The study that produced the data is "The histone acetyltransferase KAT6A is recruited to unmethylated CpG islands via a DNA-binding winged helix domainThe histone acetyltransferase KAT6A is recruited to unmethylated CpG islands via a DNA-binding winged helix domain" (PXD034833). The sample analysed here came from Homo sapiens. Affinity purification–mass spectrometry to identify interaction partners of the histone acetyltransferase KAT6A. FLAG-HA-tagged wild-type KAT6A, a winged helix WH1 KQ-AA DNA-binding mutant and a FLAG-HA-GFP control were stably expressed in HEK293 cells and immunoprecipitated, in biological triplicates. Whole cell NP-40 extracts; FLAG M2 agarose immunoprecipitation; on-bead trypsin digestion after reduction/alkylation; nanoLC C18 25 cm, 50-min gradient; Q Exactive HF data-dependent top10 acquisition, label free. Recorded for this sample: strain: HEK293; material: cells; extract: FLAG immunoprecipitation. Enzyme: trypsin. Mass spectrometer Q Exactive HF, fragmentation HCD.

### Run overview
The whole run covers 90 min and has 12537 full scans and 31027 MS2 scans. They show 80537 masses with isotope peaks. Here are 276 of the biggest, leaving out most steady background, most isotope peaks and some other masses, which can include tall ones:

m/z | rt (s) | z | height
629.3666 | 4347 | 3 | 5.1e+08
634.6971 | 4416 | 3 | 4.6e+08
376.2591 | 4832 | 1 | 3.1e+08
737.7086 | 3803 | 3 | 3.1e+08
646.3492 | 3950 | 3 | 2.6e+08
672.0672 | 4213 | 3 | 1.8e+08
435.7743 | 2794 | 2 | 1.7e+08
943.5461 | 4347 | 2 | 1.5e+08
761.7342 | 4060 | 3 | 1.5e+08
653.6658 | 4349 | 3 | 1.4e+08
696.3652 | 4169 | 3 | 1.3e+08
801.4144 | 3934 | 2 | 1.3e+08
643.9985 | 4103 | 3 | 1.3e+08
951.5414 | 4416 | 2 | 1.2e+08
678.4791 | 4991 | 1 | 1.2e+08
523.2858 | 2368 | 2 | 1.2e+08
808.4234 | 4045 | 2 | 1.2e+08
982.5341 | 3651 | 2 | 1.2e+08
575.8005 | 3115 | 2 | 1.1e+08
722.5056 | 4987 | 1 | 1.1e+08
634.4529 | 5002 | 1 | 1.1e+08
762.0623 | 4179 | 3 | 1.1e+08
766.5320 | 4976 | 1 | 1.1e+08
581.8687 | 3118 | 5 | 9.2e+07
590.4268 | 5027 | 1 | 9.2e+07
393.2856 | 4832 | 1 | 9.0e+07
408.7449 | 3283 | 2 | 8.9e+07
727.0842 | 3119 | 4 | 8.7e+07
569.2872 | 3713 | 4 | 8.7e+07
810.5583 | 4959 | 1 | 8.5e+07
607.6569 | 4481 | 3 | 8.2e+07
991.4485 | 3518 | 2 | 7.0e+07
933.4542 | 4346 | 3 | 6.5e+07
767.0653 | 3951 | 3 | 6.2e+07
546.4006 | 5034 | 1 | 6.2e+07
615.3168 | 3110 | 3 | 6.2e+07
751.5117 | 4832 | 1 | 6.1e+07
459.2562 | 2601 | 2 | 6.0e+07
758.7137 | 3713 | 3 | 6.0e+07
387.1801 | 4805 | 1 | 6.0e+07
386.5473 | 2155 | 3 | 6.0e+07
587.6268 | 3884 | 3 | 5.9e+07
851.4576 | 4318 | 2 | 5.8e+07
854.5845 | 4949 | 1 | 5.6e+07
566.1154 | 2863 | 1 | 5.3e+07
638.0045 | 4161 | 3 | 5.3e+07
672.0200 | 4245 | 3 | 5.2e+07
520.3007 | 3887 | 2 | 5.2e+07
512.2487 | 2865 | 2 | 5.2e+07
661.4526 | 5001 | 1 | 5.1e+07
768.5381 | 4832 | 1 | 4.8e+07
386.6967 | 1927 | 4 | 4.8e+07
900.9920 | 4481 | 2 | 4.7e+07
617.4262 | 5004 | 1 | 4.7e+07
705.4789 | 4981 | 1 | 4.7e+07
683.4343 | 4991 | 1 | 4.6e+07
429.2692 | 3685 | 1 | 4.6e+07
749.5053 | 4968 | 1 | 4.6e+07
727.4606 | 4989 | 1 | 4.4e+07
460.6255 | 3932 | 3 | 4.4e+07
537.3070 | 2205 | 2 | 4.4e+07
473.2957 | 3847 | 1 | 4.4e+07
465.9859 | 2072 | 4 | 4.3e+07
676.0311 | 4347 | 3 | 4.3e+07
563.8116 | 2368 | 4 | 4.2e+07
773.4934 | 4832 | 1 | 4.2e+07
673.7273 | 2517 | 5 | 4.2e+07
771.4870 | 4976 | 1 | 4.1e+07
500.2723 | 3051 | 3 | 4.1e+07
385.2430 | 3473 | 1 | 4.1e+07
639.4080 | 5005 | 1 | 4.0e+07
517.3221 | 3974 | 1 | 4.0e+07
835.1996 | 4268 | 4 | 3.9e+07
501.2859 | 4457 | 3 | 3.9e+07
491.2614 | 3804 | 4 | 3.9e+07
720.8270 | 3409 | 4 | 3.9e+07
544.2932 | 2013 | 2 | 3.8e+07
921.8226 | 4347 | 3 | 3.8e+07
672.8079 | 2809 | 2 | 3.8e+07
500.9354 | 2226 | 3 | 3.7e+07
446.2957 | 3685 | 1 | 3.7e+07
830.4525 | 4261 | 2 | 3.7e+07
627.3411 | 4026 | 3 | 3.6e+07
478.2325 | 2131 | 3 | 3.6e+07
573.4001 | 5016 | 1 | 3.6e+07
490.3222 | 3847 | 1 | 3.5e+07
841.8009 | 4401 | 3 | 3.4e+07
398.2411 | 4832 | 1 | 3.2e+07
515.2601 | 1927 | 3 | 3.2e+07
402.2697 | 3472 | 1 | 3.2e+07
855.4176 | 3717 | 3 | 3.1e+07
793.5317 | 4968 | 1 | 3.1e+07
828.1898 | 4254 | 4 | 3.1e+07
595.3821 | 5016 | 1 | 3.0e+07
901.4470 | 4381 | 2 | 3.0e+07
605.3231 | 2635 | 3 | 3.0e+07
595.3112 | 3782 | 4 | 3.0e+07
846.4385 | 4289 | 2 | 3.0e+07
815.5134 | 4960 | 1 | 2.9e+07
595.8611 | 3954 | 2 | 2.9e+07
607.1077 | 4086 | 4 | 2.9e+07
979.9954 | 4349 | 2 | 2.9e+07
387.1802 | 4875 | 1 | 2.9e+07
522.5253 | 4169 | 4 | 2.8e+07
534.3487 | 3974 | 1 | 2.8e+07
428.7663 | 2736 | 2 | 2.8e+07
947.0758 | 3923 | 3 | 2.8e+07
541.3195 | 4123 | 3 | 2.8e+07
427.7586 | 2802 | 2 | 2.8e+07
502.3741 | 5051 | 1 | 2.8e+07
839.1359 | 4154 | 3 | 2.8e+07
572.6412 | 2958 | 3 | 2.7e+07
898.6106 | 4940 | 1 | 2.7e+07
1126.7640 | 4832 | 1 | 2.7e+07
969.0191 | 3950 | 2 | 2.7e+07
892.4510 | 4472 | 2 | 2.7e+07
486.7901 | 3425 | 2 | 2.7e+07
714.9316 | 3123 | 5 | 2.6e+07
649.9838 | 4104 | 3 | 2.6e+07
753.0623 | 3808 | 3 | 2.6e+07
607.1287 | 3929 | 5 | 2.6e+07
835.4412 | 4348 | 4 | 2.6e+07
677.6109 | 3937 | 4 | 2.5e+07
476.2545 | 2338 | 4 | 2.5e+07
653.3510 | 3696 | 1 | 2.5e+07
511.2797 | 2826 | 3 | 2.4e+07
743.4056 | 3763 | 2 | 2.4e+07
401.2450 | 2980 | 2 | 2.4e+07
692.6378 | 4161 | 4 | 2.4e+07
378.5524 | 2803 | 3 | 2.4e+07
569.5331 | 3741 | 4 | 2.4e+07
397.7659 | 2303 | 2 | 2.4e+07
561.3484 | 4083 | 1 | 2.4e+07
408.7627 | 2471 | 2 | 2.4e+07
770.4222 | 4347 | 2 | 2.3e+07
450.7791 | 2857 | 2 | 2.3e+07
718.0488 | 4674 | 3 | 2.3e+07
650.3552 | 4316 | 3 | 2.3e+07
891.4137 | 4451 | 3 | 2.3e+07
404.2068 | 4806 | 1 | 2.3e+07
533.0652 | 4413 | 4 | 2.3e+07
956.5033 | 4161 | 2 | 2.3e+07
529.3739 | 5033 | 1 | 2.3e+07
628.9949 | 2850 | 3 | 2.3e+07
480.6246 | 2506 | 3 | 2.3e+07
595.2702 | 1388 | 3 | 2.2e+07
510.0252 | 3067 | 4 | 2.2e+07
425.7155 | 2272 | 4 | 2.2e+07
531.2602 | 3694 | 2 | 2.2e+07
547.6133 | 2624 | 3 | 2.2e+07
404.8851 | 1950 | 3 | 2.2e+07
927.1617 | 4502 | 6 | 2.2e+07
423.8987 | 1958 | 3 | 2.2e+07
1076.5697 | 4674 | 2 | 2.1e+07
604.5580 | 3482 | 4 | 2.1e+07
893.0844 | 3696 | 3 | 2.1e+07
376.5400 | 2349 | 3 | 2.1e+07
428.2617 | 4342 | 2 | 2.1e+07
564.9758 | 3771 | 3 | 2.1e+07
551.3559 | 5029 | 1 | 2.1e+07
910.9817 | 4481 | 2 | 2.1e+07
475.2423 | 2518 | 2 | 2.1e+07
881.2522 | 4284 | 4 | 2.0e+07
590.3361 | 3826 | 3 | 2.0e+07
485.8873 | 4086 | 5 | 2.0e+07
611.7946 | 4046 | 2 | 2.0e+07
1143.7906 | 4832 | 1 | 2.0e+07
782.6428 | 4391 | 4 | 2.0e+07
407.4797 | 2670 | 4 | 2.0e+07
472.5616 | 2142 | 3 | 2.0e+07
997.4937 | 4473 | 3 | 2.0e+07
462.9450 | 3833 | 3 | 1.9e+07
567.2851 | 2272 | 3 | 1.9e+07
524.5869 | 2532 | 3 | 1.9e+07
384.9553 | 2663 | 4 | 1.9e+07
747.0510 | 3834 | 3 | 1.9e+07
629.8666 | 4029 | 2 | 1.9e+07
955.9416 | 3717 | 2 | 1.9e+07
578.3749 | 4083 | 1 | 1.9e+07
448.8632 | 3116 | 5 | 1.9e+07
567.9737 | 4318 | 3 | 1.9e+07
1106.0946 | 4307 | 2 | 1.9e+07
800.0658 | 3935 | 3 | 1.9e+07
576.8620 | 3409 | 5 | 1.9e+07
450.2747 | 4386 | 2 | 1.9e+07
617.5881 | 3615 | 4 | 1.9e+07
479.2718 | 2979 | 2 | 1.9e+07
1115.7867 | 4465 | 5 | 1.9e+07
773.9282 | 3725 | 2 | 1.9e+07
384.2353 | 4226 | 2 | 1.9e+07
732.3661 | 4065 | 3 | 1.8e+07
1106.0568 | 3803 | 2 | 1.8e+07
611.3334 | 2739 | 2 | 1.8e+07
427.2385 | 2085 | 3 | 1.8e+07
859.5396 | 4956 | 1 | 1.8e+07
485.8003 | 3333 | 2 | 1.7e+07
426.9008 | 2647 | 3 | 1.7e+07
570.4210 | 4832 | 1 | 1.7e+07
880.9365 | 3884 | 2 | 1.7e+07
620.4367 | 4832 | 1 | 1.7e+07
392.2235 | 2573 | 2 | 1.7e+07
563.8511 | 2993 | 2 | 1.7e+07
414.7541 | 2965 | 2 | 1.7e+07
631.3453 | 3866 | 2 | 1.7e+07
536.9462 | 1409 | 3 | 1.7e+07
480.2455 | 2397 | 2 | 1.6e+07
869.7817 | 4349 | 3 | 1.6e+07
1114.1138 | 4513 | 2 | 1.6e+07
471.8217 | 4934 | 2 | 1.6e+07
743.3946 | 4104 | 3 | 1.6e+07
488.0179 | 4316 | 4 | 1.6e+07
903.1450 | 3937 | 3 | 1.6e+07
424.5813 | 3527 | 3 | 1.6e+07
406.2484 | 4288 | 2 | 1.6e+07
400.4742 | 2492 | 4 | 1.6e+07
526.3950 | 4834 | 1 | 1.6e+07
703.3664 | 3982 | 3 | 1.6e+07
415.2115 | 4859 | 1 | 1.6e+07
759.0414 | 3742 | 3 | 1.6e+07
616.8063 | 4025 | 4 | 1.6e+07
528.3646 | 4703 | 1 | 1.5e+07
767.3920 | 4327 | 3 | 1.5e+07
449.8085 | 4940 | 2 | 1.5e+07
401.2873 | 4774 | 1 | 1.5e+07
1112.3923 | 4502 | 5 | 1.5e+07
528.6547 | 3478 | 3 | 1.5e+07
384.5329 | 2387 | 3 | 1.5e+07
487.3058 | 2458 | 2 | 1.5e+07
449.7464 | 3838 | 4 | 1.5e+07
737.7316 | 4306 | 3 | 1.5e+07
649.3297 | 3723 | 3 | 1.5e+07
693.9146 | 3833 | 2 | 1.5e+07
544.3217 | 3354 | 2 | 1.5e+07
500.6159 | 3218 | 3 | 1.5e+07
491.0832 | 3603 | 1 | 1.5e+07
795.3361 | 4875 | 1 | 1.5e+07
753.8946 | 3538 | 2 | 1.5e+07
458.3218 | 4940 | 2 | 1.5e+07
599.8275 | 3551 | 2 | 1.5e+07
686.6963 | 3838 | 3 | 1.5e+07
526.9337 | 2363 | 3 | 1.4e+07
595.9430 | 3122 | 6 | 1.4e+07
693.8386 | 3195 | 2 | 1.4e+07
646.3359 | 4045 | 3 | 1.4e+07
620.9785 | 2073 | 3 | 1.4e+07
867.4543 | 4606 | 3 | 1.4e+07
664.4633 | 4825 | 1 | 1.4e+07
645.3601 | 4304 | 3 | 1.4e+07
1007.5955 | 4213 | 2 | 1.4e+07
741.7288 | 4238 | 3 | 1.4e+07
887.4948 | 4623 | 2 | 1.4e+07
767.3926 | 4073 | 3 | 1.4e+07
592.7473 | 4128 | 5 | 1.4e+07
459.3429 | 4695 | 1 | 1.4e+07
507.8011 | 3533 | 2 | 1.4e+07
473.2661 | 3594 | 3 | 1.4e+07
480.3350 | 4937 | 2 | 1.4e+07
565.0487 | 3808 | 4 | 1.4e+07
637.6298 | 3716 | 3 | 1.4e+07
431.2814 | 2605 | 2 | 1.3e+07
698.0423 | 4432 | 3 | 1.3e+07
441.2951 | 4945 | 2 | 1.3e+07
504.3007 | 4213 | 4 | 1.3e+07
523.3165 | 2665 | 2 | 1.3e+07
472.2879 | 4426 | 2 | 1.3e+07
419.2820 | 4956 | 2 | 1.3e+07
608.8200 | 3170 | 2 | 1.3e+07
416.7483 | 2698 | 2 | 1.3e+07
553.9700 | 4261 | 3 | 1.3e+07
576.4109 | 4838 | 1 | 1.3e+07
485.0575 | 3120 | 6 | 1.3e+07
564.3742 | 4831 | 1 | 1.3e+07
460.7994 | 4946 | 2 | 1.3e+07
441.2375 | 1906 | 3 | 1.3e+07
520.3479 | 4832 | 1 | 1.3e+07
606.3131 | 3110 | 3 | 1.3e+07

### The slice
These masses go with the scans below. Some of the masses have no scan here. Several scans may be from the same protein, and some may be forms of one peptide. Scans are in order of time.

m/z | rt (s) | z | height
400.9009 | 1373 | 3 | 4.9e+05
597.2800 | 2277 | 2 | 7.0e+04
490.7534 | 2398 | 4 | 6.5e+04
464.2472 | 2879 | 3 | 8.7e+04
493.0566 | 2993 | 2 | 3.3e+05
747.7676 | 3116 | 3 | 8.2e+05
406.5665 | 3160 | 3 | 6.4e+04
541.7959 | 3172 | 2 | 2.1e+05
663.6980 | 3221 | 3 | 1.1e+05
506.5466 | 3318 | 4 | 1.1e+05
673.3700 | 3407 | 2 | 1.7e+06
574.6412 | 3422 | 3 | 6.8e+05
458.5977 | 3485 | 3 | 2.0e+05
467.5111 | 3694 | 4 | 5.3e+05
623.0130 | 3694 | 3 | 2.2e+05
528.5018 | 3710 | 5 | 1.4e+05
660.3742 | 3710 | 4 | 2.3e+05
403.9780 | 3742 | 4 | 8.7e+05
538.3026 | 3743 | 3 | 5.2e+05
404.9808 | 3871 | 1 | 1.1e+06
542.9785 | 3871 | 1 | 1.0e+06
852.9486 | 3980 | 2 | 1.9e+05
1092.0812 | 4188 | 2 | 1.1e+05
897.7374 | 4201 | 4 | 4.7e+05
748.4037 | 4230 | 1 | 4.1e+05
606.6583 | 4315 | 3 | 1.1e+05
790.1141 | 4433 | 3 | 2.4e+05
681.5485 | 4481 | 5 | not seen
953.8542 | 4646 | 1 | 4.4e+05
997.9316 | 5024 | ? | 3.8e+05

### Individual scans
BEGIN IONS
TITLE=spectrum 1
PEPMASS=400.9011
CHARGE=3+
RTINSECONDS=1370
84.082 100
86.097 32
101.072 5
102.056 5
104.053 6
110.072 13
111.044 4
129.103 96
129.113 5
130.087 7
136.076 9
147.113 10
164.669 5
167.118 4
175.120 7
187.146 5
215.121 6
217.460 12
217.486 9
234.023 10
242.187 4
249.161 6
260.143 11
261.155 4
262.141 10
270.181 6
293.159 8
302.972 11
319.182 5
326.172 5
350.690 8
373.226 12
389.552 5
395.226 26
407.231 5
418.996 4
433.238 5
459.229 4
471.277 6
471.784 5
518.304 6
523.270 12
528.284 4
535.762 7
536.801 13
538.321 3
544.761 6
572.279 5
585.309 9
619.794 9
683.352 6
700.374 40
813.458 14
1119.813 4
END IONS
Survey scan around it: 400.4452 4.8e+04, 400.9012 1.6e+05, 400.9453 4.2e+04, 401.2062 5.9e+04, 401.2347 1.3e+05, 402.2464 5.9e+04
Fragment ions:
mz,ion
84.082,K-NH3 immonium
129.103,y1-H2O
700.374,y6
86.097,L/I immonium
395.226,parent-NH3+++
813.458,y7
536.801,y9++
373.226,int MKL
260.143,b2
147.113,y1
585.309,y5-H2O
350.690,y6++
293.159,y5-H2O++
130.087,y1-NH3
104.053,M immonium
683.352,y6-NH3
471.277,y8++
407.231,y7++
102.056,E immonium
129.113,R immonium
528.284,y4-H2O
261.155,y2
Putative peptide: KMKLPGRENK 0.99

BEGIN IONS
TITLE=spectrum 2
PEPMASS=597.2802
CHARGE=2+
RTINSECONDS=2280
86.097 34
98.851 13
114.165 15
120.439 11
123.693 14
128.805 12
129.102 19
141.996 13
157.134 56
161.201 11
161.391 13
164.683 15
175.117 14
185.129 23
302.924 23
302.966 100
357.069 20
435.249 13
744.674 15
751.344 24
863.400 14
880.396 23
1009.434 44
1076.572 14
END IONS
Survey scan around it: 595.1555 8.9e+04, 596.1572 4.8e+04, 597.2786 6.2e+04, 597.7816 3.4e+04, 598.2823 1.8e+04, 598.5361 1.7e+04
Fragment ions:
mz,ion
157.134,a2
1009.434,y8
86.097,L/I immonium
751.344,y6
185.129,b2
880.396,y7
175.117,y1
Putative peptide: ALEENNNFSR 0.90

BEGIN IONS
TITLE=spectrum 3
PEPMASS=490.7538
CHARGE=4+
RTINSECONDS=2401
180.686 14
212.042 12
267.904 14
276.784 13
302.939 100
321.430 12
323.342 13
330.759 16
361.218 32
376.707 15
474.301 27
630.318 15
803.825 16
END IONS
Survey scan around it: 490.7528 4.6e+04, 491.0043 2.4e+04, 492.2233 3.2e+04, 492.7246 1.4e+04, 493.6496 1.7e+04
Fragment ions:
mz,ion
361.218,y3
474.301,y4
Putative peptide: EQAKEAC(+57.02)KAAAEQAISVR 0.60

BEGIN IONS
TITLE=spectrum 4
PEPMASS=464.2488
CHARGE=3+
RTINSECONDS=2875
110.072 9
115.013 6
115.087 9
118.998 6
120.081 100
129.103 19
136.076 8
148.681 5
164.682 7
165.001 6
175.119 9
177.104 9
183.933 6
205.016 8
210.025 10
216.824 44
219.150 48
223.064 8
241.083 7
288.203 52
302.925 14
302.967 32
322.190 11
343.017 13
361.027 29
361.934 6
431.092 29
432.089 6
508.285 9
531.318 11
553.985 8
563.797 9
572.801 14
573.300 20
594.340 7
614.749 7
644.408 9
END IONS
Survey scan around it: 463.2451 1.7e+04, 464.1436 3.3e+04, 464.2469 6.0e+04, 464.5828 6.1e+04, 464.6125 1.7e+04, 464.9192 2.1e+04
Fragment ions:
mz,ion
120.081,F immonium
288.203,y2
219.150,a2
573.300,y9++ iso1
572.801,y9++
563.797,y9-H2O++
508.285,y8++
644.408,y5
175.119,y1
Putative peptide: FVEEQNLKDLR 0.99

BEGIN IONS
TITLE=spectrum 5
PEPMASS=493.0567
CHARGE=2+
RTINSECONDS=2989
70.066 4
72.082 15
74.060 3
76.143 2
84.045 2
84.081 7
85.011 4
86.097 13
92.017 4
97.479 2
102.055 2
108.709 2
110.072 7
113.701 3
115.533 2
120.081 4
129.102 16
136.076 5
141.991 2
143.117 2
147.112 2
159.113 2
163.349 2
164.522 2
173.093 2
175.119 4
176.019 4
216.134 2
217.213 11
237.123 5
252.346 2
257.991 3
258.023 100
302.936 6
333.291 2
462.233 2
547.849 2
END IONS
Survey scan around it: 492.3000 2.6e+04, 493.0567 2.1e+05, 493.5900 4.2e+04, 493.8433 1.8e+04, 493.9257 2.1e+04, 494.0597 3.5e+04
Fragment ions: none
Putative peptide: unknown

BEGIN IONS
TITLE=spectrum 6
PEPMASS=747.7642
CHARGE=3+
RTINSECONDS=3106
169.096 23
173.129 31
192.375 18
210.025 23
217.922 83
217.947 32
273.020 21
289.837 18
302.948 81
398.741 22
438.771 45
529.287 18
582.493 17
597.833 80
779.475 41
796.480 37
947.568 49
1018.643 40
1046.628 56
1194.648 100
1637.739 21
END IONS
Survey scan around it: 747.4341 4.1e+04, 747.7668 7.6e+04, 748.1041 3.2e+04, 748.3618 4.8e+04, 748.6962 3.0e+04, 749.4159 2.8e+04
Fragment ions:
mz,ion
1194.648,y11
597.833,y11++
1046.628,b10
947.568,b9
438.771,b8++
779.475,b7
1018.643,a10
796.480,y7
169.096,int PA
398.741,y7++
Putative peptide: GLRPLELPAVPATEPGNKKPR via the M+1 peak 0.85

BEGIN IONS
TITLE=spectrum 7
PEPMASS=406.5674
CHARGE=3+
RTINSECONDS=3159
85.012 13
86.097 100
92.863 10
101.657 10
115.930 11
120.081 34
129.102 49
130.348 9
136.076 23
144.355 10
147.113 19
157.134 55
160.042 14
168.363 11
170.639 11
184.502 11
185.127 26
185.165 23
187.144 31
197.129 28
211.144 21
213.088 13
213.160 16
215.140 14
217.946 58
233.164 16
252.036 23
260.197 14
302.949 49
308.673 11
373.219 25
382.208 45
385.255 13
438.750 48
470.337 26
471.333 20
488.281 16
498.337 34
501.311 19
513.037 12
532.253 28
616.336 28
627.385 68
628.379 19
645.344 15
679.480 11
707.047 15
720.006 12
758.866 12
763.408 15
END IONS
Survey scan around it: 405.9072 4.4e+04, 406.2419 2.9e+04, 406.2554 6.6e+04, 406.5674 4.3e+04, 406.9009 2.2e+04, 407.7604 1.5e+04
Fragment ions:
mz,ion
86.097,L/I immonium
438.750,y7++
382.208,y6++
120.081,F immonium
616.336,y5
373.219,y3
501.311,y4
488.281,y8++
763.408,y6
215.140,a2
308.673,y5++
Putative peptide: ELVLFDKPTR 0.95

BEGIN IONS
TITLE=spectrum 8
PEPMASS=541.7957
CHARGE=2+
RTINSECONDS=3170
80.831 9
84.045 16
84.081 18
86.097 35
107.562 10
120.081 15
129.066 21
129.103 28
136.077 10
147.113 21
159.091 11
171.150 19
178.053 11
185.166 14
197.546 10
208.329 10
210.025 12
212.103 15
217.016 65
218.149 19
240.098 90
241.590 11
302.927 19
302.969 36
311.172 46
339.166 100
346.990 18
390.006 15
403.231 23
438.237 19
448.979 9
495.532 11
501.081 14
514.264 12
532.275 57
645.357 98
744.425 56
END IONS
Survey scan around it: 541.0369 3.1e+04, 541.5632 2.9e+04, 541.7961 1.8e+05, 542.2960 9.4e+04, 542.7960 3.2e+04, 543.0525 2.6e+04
Fragment ions:
mz,ion
339.166,b3
645.357,y6
240.098,b2
532.275,y5
744.425,y7
311.172,a3
86.097,L/I immonium
129.103,y1-H2O
403.231,y4
147.113,y1
218.149,y2
438.237,b4
84.081,K-NH3 immonium
84.045,a1
212.103,a2
514.264,y5-H2O
Putative peptide: (-17.03)-QQVVLENAAK 0.99

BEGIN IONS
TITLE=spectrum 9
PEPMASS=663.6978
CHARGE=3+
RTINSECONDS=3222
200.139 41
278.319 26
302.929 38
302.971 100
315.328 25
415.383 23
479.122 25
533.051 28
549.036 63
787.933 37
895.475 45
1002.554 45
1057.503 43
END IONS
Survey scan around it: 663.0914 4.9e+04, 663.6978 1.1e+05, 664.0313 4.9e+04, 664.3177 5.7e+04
Fragment ions:
mz,ion
895.475,y17++
1002.554,y9
200.139,b2
787.933,y15++
Putative peptide: AKSQGMALSLGDKINLSQK 0.60

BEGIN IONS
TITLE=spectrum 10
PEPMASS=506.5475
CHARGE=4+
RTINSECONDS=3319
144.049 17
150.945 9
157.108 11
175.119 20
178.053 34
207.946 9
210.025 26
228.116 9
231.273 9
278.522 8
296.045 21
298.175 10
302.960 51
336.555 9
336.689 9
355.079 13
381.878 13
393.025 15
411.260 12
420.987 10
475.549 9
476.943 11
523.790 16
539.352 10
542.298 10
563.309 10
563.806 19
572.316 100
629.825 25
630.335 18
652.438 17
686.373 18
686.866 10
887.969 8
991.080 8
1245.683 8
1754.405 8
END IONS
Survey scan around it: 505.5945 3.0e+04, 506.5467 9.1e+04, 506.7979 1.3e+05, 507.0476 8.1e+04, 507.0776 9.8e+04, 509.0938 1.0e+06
Fragment ions:
mz,ion
572.316,y9++
629.825,y10++
175.119,y1
563.806,y9-NH3++
686.373,y11++
652.438,b6
523.790,y8++
381.878,y9+++
411.260,int LPSL
157.108,y1-H2O
563.309,y9-H2O++
539.352,b5
298.175,int LPS
Putative peptide: KLPSLLLDPTEETVRRR 0.90

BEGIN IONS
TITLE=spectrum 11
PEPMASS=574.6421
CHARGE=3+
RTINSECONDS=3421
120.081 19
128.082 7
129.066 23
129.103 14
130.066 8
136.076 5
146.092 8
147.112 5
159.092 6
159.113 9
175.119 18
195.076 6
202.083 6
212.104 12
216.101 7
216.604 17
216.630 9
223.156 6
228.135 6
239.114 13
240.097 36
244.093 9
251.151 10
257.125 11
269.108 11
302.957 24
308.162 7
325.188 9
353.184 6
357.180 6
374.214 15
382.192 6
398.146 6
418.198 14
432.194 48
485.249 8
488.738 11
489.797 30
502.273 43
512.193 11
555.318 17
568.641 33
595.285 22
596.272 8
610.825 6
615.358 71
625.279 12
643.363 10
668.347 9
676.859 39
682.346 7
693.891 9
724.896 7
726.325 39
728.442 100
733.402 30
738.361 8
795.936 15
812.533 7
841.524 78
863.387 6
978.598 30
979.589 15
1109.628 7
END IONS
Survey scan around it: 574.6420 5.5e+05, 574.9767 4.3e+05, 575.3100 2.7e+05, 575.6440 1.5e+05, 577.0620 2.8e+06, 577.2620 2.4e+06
Fragment ions:
mz,ion
728.442,y6
841.524,y7
615.358,y5
432.194,b7-H2O++
502.273,y4
726.325,b6-H2O
676.859,y11++
240.097,b2-NH3
568.641,parent-H2O+++
733.402,y12++
489.797,y8++
595.285,b5-H2O
175.119,y1
555.318,y9++
374.214,y3
239.114,b2-H2O
257.125,b2
269.108,int MH
488.738,b8-H2O++
512.193,int NEMH
251.151,int HL
668.347,y11-NH3++
244.093,int NE
596.272,b5-NH3
485.249,y4-NH3
724.896,y12-NH3++
1109.628,y9
228.135,int IN
382.192,int MHL
353.184,b3-NH3
357.180,int INE
863.387,b7-H2O
610.825,b10++
223.156,int HL-CO
Putative peptide: QQINEMHLLIQQAR 0.99

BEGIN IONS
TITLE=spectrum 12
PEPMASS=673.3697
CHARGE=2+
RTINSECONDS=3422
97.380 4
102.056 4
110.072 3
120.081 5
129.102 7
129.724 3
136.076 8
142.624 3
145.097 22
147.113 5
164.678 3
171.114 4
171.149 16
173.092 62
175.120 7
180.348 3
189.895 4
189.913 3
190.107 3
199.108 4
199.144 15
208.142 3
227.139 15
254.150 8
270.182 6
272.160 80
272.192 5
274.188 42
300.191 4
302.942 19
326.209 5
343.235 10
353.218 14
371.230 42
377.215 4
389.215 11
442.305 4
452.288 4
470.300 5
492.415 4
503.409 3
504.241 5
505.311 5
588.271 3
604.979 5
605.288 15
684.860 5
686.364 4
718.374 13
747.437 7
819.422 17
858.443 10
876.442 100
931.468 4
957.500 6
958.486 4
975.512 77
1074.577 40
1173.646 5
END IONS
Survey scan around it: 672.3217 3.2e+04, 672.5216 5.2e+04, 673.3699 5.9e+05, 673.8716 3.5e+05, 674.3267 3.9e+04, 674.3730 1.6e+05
Fragment ions:
mz,ion
876.442,y8
272.160,b3
975.512,y9
173.092,b2
274.188,y2
371.230,b4
1074.577,y10
145.097,a2
819.422,y7
171.149,int VV-CO
199.144,int VV
605.288,y5
353.218,b4-H2O
718.374,y6
389.215,y3
343.235,a4
254.150,b3-H2O
175.120,y1
957.500,y9-H2O
270.182,int AVV
470.300,b5
1173.646,y11
504.241,y4
958.486,y9-NH3
452.288,b5-H2O
442.305,a5
171.114,int AV
Putative peptide: TAVVVGTITDDVR 0.99

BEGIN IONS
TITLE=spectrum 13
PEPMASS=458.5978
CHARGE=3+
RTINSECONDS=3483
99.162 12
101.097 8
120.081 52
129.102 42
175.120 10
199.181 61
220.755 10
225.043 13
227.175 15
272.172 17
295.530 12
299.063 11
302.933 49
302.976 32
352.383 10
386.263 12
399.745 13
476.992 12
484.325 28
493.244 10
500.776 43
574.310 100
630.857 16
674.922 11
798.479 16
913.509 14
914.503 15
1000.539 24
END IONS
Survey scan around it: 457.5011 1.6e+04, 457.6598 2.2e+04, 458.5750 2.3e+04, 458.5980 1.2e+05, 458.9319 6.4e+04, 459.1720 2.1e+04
Fragment ions:
mz,ion
574.310,y10++
199.181,a2
120.081,F immonium
500.776,y9++
484.325,y4
1000.539,y9
272.172,y2
798.479,y7
630.857,y11++
227.175,b2
913.509,y8
399.745,y7++
175.120,y1
Putative peptide: LLFSDGEKVIPR 0.99

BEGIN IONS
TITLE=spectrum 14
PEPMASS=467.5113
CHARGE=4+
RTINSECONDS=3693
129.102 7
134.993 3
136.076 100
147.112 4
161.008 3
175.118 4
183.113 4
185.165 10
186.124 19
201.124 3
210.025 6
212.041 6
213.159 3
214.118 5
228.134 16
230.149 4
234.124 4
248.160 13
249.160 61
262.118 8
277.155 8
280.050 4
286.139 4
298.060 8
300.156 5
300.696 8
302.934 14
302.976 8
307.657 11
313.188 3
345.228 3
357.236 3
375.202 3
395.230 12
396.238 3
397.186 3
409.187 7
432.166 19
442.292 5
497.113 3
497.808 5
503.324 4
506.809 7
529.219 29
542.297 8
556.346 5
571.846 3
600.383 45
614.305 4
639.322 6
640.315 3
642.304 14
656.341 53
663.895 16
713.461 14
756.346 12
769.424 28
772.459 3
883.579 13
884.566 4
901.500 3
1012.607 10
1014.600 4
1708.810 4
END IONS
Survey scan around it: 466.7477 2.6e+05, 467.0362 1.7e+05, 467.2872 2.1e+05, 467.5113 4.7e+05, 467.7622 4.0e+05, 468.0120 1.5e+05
Fragment ions:
mz,ion
600.383,y5
529.219,b4
432.166,b3
713.461,y6
642.304,b5
883.579,y8
756.346,b6
1012.607,y9
300.696,y5++
506.809,y9++
442.292,y8++
300.156,int EGL
556.346,y10++
497.808,y9-H2O++
503.324,y4
614.305,a5
175.118,y1
286.139,int VEG
357.236,y6++
313.188,int PSK
Putative peptide: C(+57.02)RDPINVEGLLPSKIR 0.99

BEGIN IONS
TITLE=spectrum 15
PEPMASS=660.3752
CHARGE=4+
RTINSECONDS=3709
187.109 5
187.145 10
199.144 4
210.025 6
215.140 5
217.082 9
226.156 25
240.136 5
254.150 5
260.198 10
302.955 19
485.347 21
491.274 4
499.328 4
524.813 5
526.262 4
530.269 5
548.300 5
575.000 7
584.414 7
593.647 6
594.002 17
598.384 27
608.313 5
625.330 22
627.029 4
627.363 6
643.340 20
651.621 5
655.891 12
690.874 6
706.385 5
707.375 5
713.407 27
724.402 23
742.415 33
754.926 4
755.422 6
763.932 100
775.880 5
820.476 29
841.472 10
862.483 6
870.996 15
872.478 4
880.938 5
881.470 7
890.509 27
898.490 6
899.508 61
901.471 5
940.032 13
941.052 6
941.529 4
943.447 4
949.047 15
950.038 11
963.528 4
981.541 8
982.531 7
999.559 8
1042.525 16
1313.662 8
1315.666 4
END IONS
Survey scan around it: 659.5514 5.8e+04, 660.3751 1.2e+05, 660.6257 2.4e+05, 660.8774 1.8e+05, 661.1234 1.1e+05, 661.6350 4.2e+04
Fragment ions:
mz,ion
763.932,y13++
899.508,y16++
742.415,b7
820.476,y14++
890.509,y16-H2O++
598.384,y10++
713.407,y12++
226.156,int PK
724.402,b7-H2O
625.330,b6-H2O
485.347,y4
643.340,b6
870.996,y15++
949.047,y17++
940.032,y17-H2O++
655.891,y11++
187.145,int TI-CO
841.472,b8
260.198,y2
217.082,int TD
999.559,b10
981.541,b10-H2O
584.414,y5
881.470,b9-NH3
982.531,b10-NH3
862.483,y15-NH3++
755.422,y13-NH3++
898.490,b9
215.140,int TI
548.300,b11-NH3++
754.926,y13-H2O++
491.274,b10-H2O++
199.144,int VV
963.528,b18++
526.262,b5-H2O
Putative peptide: ENKTAVVVGTITDDVRVQEVPKLK 0.99

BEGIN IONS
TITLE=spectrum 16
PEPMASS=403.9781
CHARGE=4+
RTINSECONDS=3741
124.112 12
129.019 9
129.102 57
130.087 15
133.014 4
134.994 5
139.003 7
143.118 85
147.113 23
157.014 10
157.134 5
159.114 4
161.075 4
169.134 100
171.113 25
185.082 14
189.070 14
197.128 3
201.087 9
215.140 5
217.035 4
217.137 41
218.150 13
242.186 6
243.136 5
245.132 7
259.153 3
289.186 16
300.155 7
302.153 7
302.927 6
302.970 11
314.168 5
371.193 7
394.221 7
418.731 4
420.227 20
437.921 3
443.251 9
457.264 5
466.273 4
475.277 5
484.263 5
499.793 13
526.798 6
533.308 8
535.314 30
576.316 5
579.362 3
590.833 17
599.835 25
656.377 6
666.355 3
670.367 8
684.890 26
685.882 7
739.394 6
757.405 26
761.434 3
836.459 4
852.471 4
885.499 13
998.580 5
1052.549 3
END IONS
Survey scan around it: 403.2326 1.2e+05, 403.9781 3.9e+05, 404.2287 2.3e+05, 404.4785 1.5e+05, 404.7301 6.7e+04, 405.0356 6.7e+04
Fragment ions:
mz,ion
143.118,int GL-CO
129.102,y1-H2O
217.137,a2
535.314,y10++
684.890,y13++
757.405,y7
171.113,int GL
599.835,y11++
147.113,y1
420.227,y4
590.833,y11-H2O++
289.186,y3
130.087,y1-NH3
189.070,int MG
499.793,y9++
885.499,y8
218.150,y2
443.251,y8++
201.087,int EA
533.308,y5
670.367,y6
302.153,b3
300.155,int GLE
245.132,b2
371.193,int GLEA
656.377,y12++
739.394,y7-H2O
242.186,int LK
526.798,y10-NH3++
215.140,int LE-CO
998.580,y9
243.136,int LE
161.075,int MG-CO
437.921,y12+++
Putative peptide: LMGLEALKSHIMAAK 0.99

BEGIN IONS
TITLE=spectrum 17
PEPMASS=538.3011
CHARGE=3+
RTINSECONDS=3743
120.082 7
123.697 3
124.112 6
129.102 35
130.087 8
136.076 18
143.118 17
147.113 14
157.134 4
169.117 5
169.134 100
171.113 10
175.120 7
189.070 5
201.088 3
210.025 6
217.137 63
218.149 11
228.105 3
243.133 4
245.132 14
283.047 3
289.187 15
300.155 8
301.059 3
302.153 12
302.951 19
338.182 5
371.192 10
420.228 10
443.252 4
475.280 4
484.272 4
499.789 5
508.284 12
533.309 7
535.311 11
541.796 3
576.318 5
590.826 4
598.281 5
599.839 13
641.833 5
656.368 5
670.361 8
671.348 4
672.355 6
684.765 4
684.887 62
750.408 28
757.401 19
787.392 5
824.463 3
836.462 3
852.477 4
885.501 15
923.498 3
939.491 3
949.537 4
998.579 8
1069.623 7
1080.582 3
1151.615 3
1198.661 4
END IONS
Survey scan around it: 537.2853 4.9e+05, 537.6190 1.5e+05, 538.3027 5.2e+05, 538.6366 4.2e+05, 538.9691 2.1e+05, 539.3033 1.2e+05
Same neutral mass as scan 16, in a different charge state and at about the same time. Shared peaks include scan 16's y8, y8++, y9, y9++, y10++, y11++, y12++ and y13++.
Fragment ions:
mz,ion
217.137,a2
684.887,y13++
129.102,y1-H2O
750.408,y14++
757.401,y7
143.118,int GL-CO
289.187,y3
885.501,y8
147.113,y1
245.132,b2
599.839,y11++
302.153,b3
218.149,y2
535.311,y10++
420.228,y4
171.113,int GL
371.192,int GLEA
998.579,y9
130.087,y1-NH3
300.155,int GLE
670.361,y6
533.309,y5
1069.623,y10
338.182,int SHI
189.070,int MG
656.368,y12++
499.789,y9++
1198.661,y11
590.826,y11-H2O++
443.252,y8++
243.133,int LE
201.088,int EA
1080.582,b10
Putative peptide: LMGLEALKSHIMAAK 0.99

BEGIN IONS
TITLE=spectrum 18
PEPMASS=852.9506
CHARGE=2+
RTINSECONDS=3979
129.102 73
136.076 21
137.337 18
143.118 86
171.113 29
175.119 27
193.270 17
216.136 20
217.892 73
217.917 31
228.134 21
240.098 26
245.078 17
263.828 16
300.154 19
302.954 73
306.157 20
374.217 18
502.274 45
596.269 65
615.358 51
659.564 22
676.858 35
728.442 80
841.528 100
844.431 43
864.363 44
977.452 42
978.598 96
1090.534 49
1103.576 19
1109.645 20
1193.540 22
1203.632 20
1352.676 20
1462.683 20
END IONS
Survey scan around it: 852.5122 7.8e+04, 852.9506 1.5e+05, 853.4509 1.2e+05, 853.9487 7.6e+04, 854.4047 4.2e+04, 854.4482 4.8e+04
Against scan 11, this peptide measures about 17.02 Da lighter. Shared peaks include that scan's y1, y3, y4, y5, y6, y7 and y11++.
Fragment ions:
mz,ion
841.528,y7
978.598,y8
728.442,y6
596.269,b5
615.358,y5
1090.534,b9
502.274,y4
864.363,b7
844.431,parent-NH3++
977.452,b8
676.858,y11++
175.119,y1
240.098,b2
228.134,int IN
1203.632,b10
374.217,y3
Putative peptide: (-17.03)-QQINEMHLLIQQAR 0.99

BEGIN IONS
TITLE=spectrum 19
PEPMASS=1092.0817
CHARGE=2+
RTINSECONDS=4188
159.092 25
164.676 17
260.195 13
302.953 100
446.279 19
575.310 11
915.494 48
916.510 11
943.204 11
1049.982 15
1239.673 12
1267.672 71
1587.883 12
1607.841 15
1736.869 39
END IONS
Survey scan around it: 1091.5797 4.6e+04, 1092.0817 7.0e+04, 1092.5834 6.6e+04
Fragment ions: none
Putative peptide: not identified

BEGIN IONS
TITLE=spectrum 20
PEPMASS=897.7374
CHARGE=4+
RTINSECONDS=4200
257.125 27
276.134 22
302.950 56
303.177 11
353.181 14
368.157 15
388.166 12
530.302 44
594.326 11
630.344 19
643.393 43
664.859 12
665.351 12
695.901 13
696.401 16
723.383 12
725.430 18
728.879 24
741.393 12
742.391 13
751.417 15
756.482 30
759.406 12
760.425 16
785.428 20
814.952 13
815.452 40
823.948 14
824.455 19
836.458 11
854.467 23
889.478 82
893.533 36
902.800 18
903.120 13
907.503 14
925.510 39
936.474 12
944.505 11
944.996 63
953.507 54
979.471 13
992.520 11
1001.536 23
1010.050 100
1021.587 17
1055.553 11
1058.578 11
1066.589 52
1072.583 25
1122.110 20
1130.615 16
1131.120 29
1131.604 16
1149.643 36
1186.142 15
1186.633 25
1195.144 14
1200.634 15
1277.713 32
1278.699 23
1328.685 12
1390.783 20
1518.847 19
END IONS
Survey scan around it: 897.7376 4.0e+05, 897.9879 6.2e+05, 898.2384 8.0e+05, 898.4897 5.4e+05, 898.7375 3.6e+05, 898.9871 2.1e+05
Fragment ions:
mz,ion
1010.050,y16++
889.478,y14++
944.996,y15-NH3++
953.507,y15++
1066.589,y17++
530.302,y4
643.393,y5
815.452,y13-NH3++
925.510,b9
1149.643,y9
893.533,y7
1277.713,y10
756.482,y6
1131.120,y18++ iso1
257.125,int QQ
1072.583,b10
728.879,b13++
854.467,b8
1001.536,y16-NH3++
276.134,int FQ
1122.110,y18-NH3++
1390.783,y11
785.428,b14++
824.455,y13++ iso1
1518.847,y12
1021.587,y8
1130.615,y18++
696.401,y11++ iso1
1200.634,b11
1186.142,y19-NH3++
751.417,y12-NH3++
823.948,y13++
907.503,b9-H2O
353.181,b4-H2O
695.901,y11++
1328.685,b12
723.383,b7-H2O
741.393,b7
664.859,b12++
388.166,int QMQ
836.458,b8-H2O
992.520,y24+++
303.177,y2
1055.553,b10-NH3
Putative peptide: EALGNKQLAFQQQLLQMQQLQQQHLLNLQR 0.99

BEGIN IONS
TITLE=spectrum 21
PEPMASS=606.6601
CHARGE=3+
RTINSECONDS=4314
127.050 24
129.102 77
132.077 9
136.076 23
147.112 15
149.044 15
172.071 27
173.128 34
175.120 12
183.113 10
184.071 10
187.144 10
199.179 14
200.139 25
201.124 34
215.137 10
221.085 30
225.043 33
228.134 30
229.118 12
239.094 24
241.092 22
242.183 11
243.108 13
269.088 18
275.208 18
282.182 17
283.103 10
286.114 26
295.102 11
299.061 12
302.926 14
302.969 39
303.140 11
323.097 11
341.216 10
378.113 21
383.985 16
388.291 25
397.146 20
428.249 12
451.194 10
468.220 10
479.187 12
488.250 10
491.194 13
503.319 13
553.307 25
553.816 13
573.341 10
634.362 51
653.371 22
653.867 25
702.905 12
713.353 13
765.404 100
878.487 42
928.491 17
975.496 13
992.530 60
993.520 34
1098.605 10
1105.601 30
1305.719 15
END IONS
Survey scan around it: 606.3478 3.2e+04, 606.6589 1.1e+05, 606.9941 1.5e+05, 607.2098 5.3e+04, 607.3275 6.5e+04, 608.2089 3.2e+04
Fragment ions:
mz,ion
765.404,y6
129.102,y1-H2O
992.530,y8
634.362,y5
878.487,y7
173.128,int SL-CO
201.124,int SL
1105.601,y9
228.134,int QV
172.071,b3
286.114,b4
388.291,y3
653.867,y11++ iso1
553.307,y9++
200.139,int QV-CO
653.371,y11++
378.113,int MMD
397.146,b5-NH3
275.208,y2
269.088,b4-NH3
1305.719,y11
147.112,y1
243.108,int NQ
975.496,y8-NH3
503.319,y4
713.353,b8
702.905,y12++
229.118,int DL
428.249,int QVSL
183.113,int SL-H2O
341.216,int LLN
488.250,y8-NH3++
Putative peptide: GGGNQVSLLNIMMDLKK 0.99

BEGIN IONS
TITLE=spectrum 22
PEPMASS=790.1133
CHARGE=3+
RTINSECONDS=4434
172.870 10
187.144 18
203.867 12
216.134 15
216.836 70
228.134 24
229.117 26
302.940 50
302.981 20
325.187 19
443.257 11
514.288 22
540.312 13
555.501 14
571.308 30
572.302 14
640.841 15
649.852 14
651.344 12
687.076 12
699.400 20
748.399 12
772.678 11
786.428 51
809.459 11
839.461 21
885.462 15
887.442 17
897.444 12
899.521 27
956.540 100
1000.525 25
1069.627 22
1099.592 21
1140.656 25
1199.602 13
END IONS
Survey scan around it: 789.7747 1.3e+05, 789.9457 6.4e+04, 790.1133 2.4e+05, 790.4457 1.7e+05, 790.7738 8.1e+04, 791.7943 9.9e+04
Fragment ions:
mz,ion
956.540,y10
786.428,y8
571.308,y6
899.521,y9
229.117,y2-H2O
1140.656,y12
1000.525,b10
228.134,int VQ
514.288,y5
1069.627,y11
1099.592,b11
699.400,y7
325.187,int GPGL
187.144,a2
887.442,b9
216.134,int KS
640.841,b13-H2O++
649.852,b13++
Putative peptide: TLKSGLGDDLVQALGLSKGPGLEV via the M+1 peak 0.90

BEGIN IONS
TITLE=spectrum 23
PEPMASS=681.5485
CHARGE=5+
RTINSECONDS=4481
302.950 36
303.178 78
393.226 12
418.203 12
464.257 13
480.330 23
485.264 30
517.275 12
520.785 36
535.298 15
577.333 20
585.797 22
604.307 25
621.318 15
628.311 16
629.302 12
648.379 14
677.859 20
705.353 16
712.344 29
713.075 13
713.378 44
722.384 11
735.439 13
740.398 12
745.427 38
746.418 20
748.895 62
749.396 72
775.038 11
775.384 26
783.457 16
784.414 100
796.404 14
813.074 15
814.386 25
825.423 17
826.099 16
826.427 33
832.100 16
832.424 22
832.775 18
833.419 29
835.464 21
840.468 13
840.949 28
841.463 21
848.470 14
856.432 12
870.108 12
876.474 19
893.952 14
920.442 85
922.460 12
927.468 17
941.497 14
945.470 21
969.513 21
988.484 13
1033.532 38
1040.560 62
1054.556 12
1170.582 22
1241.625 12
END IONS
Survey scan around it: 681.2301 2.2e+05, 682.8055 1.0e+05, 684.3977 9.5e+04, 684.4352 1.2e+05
Fragment ions:
mz,ion
749.396,y11-NH3++
748.895,y11-H2O++
826.427,y6 iso1
712.344,y5
480.330,b4
835.464,b7
825.423,y6
893.952,b15++
988.484,y7
856.432,y20+++
775.038,y18+++
Putative peptide: IRPLPEEMLSYARDDTHYLLYIYDKMR via the M+2 peak 0.85

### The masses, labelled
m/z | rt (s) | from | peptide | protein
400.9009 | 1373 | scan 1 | KMKLPGRENK | RPL18
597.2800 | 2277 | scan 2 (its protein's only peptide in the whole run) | ALEENNNFSR | STMN3 (rests on one peptide)
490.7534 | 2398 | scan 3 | EQAKEAC(+57.02)KAAAEQAISVR (uncertain) | EXOSC10, if the peptide is right
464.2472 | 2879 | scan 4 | FVEEQNLKDLR | PFKFB3
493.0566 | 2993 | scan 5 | unknown | -
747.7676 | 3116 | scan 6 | GLRPLELPAVPATEPGNKKPR via the M+1 peak | SPINDOC
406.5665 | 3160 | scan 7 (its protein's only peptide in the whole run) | ELVLFDKPTR | DIPK1B (or a close relative) (rests on one peptide)
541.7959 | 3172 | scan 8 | (-17.03)-QQVVLENAAK | EXOSC10
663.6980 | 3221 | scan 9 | AKSQGMALSLGDKINLSQK (uncertain) | COPB1, if the peptide is right
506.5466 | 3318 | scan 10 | KLPSLLLDPTEETVRRR | E2F6
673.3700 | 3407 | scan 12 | TAVVVGTITDDVR | RPL18
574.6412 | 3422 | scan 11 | QQINEMHLLIQQAR | EXOSC10
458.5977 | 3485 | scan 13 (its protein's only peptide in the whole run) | LLFSDGEKVIPR | DNTTIP1 (rests on one peptide)
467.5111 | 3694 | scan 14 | C(+57.02)RDPINVEGLLPSKIR | E2F6
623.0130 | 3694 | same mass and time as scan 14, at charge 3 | C(+57.02)RDPINVEGLLPSKIR | E2F6
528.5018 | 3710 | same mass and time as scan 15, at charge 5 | ENKTAVVVGTITDDVRVQEVPKLK | RPL18
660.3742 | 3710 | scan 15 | ENKTAVVVGTITDDVRVQEVPKLK | RPL18
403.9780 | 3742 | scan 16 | LMGLEALKSHIMAAK | CCT5
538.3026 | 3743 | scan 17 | LMGLEALKSHIMAAK | CCT5
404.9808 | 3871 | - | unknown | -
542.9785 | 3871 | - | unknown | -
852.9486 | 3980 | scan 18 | (-17.03)-QQINEMHLLIQQAR | EXOSC10
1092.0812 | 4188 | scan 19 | unknown | -
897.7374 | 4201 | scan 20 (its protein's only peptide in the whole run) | EALGNKQLAFQQQLLQMQQLQQQHLLNLQR | FOXP4 (rests on one peptide)
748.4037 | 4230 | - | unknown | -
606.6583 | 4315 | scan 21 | GGGNQVSLLNIMMDLKK | CHD3 (or a close relative)
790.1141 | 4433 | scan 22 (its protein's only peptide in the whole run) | TLKSGLGDDLVQALGLSKGPGLEV via the M+1 peak | FHOD1 (rests on one peptide)
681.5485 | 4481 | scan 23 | IRPLPEEMLSYARDDTHYLLYIYDKMR via the M+2 peak | EXOSC10
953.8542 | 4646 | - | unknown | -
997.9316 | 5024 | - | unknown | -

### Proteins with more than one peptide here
- Scans 1, 12 and 15: 3 peptides of Large ribosomal subunit protein eL18 (RPL18, Q07020). These scans cover residues 69-99 of its 188 residues.
- Scans 8, 11, 18 and 23: 3 peptides of Exosome complex component 10 (EXOSC10, Q01780). These scans cover residues 426-452, 564-577 and 769-778 of its 885 residues. Scan 3 may belong here too.
- Scans 10 and 14: 2 peptides of Transcription factor E2F6 (E2F6, O75461). These scans cover residues 9-41 of its 281 residues.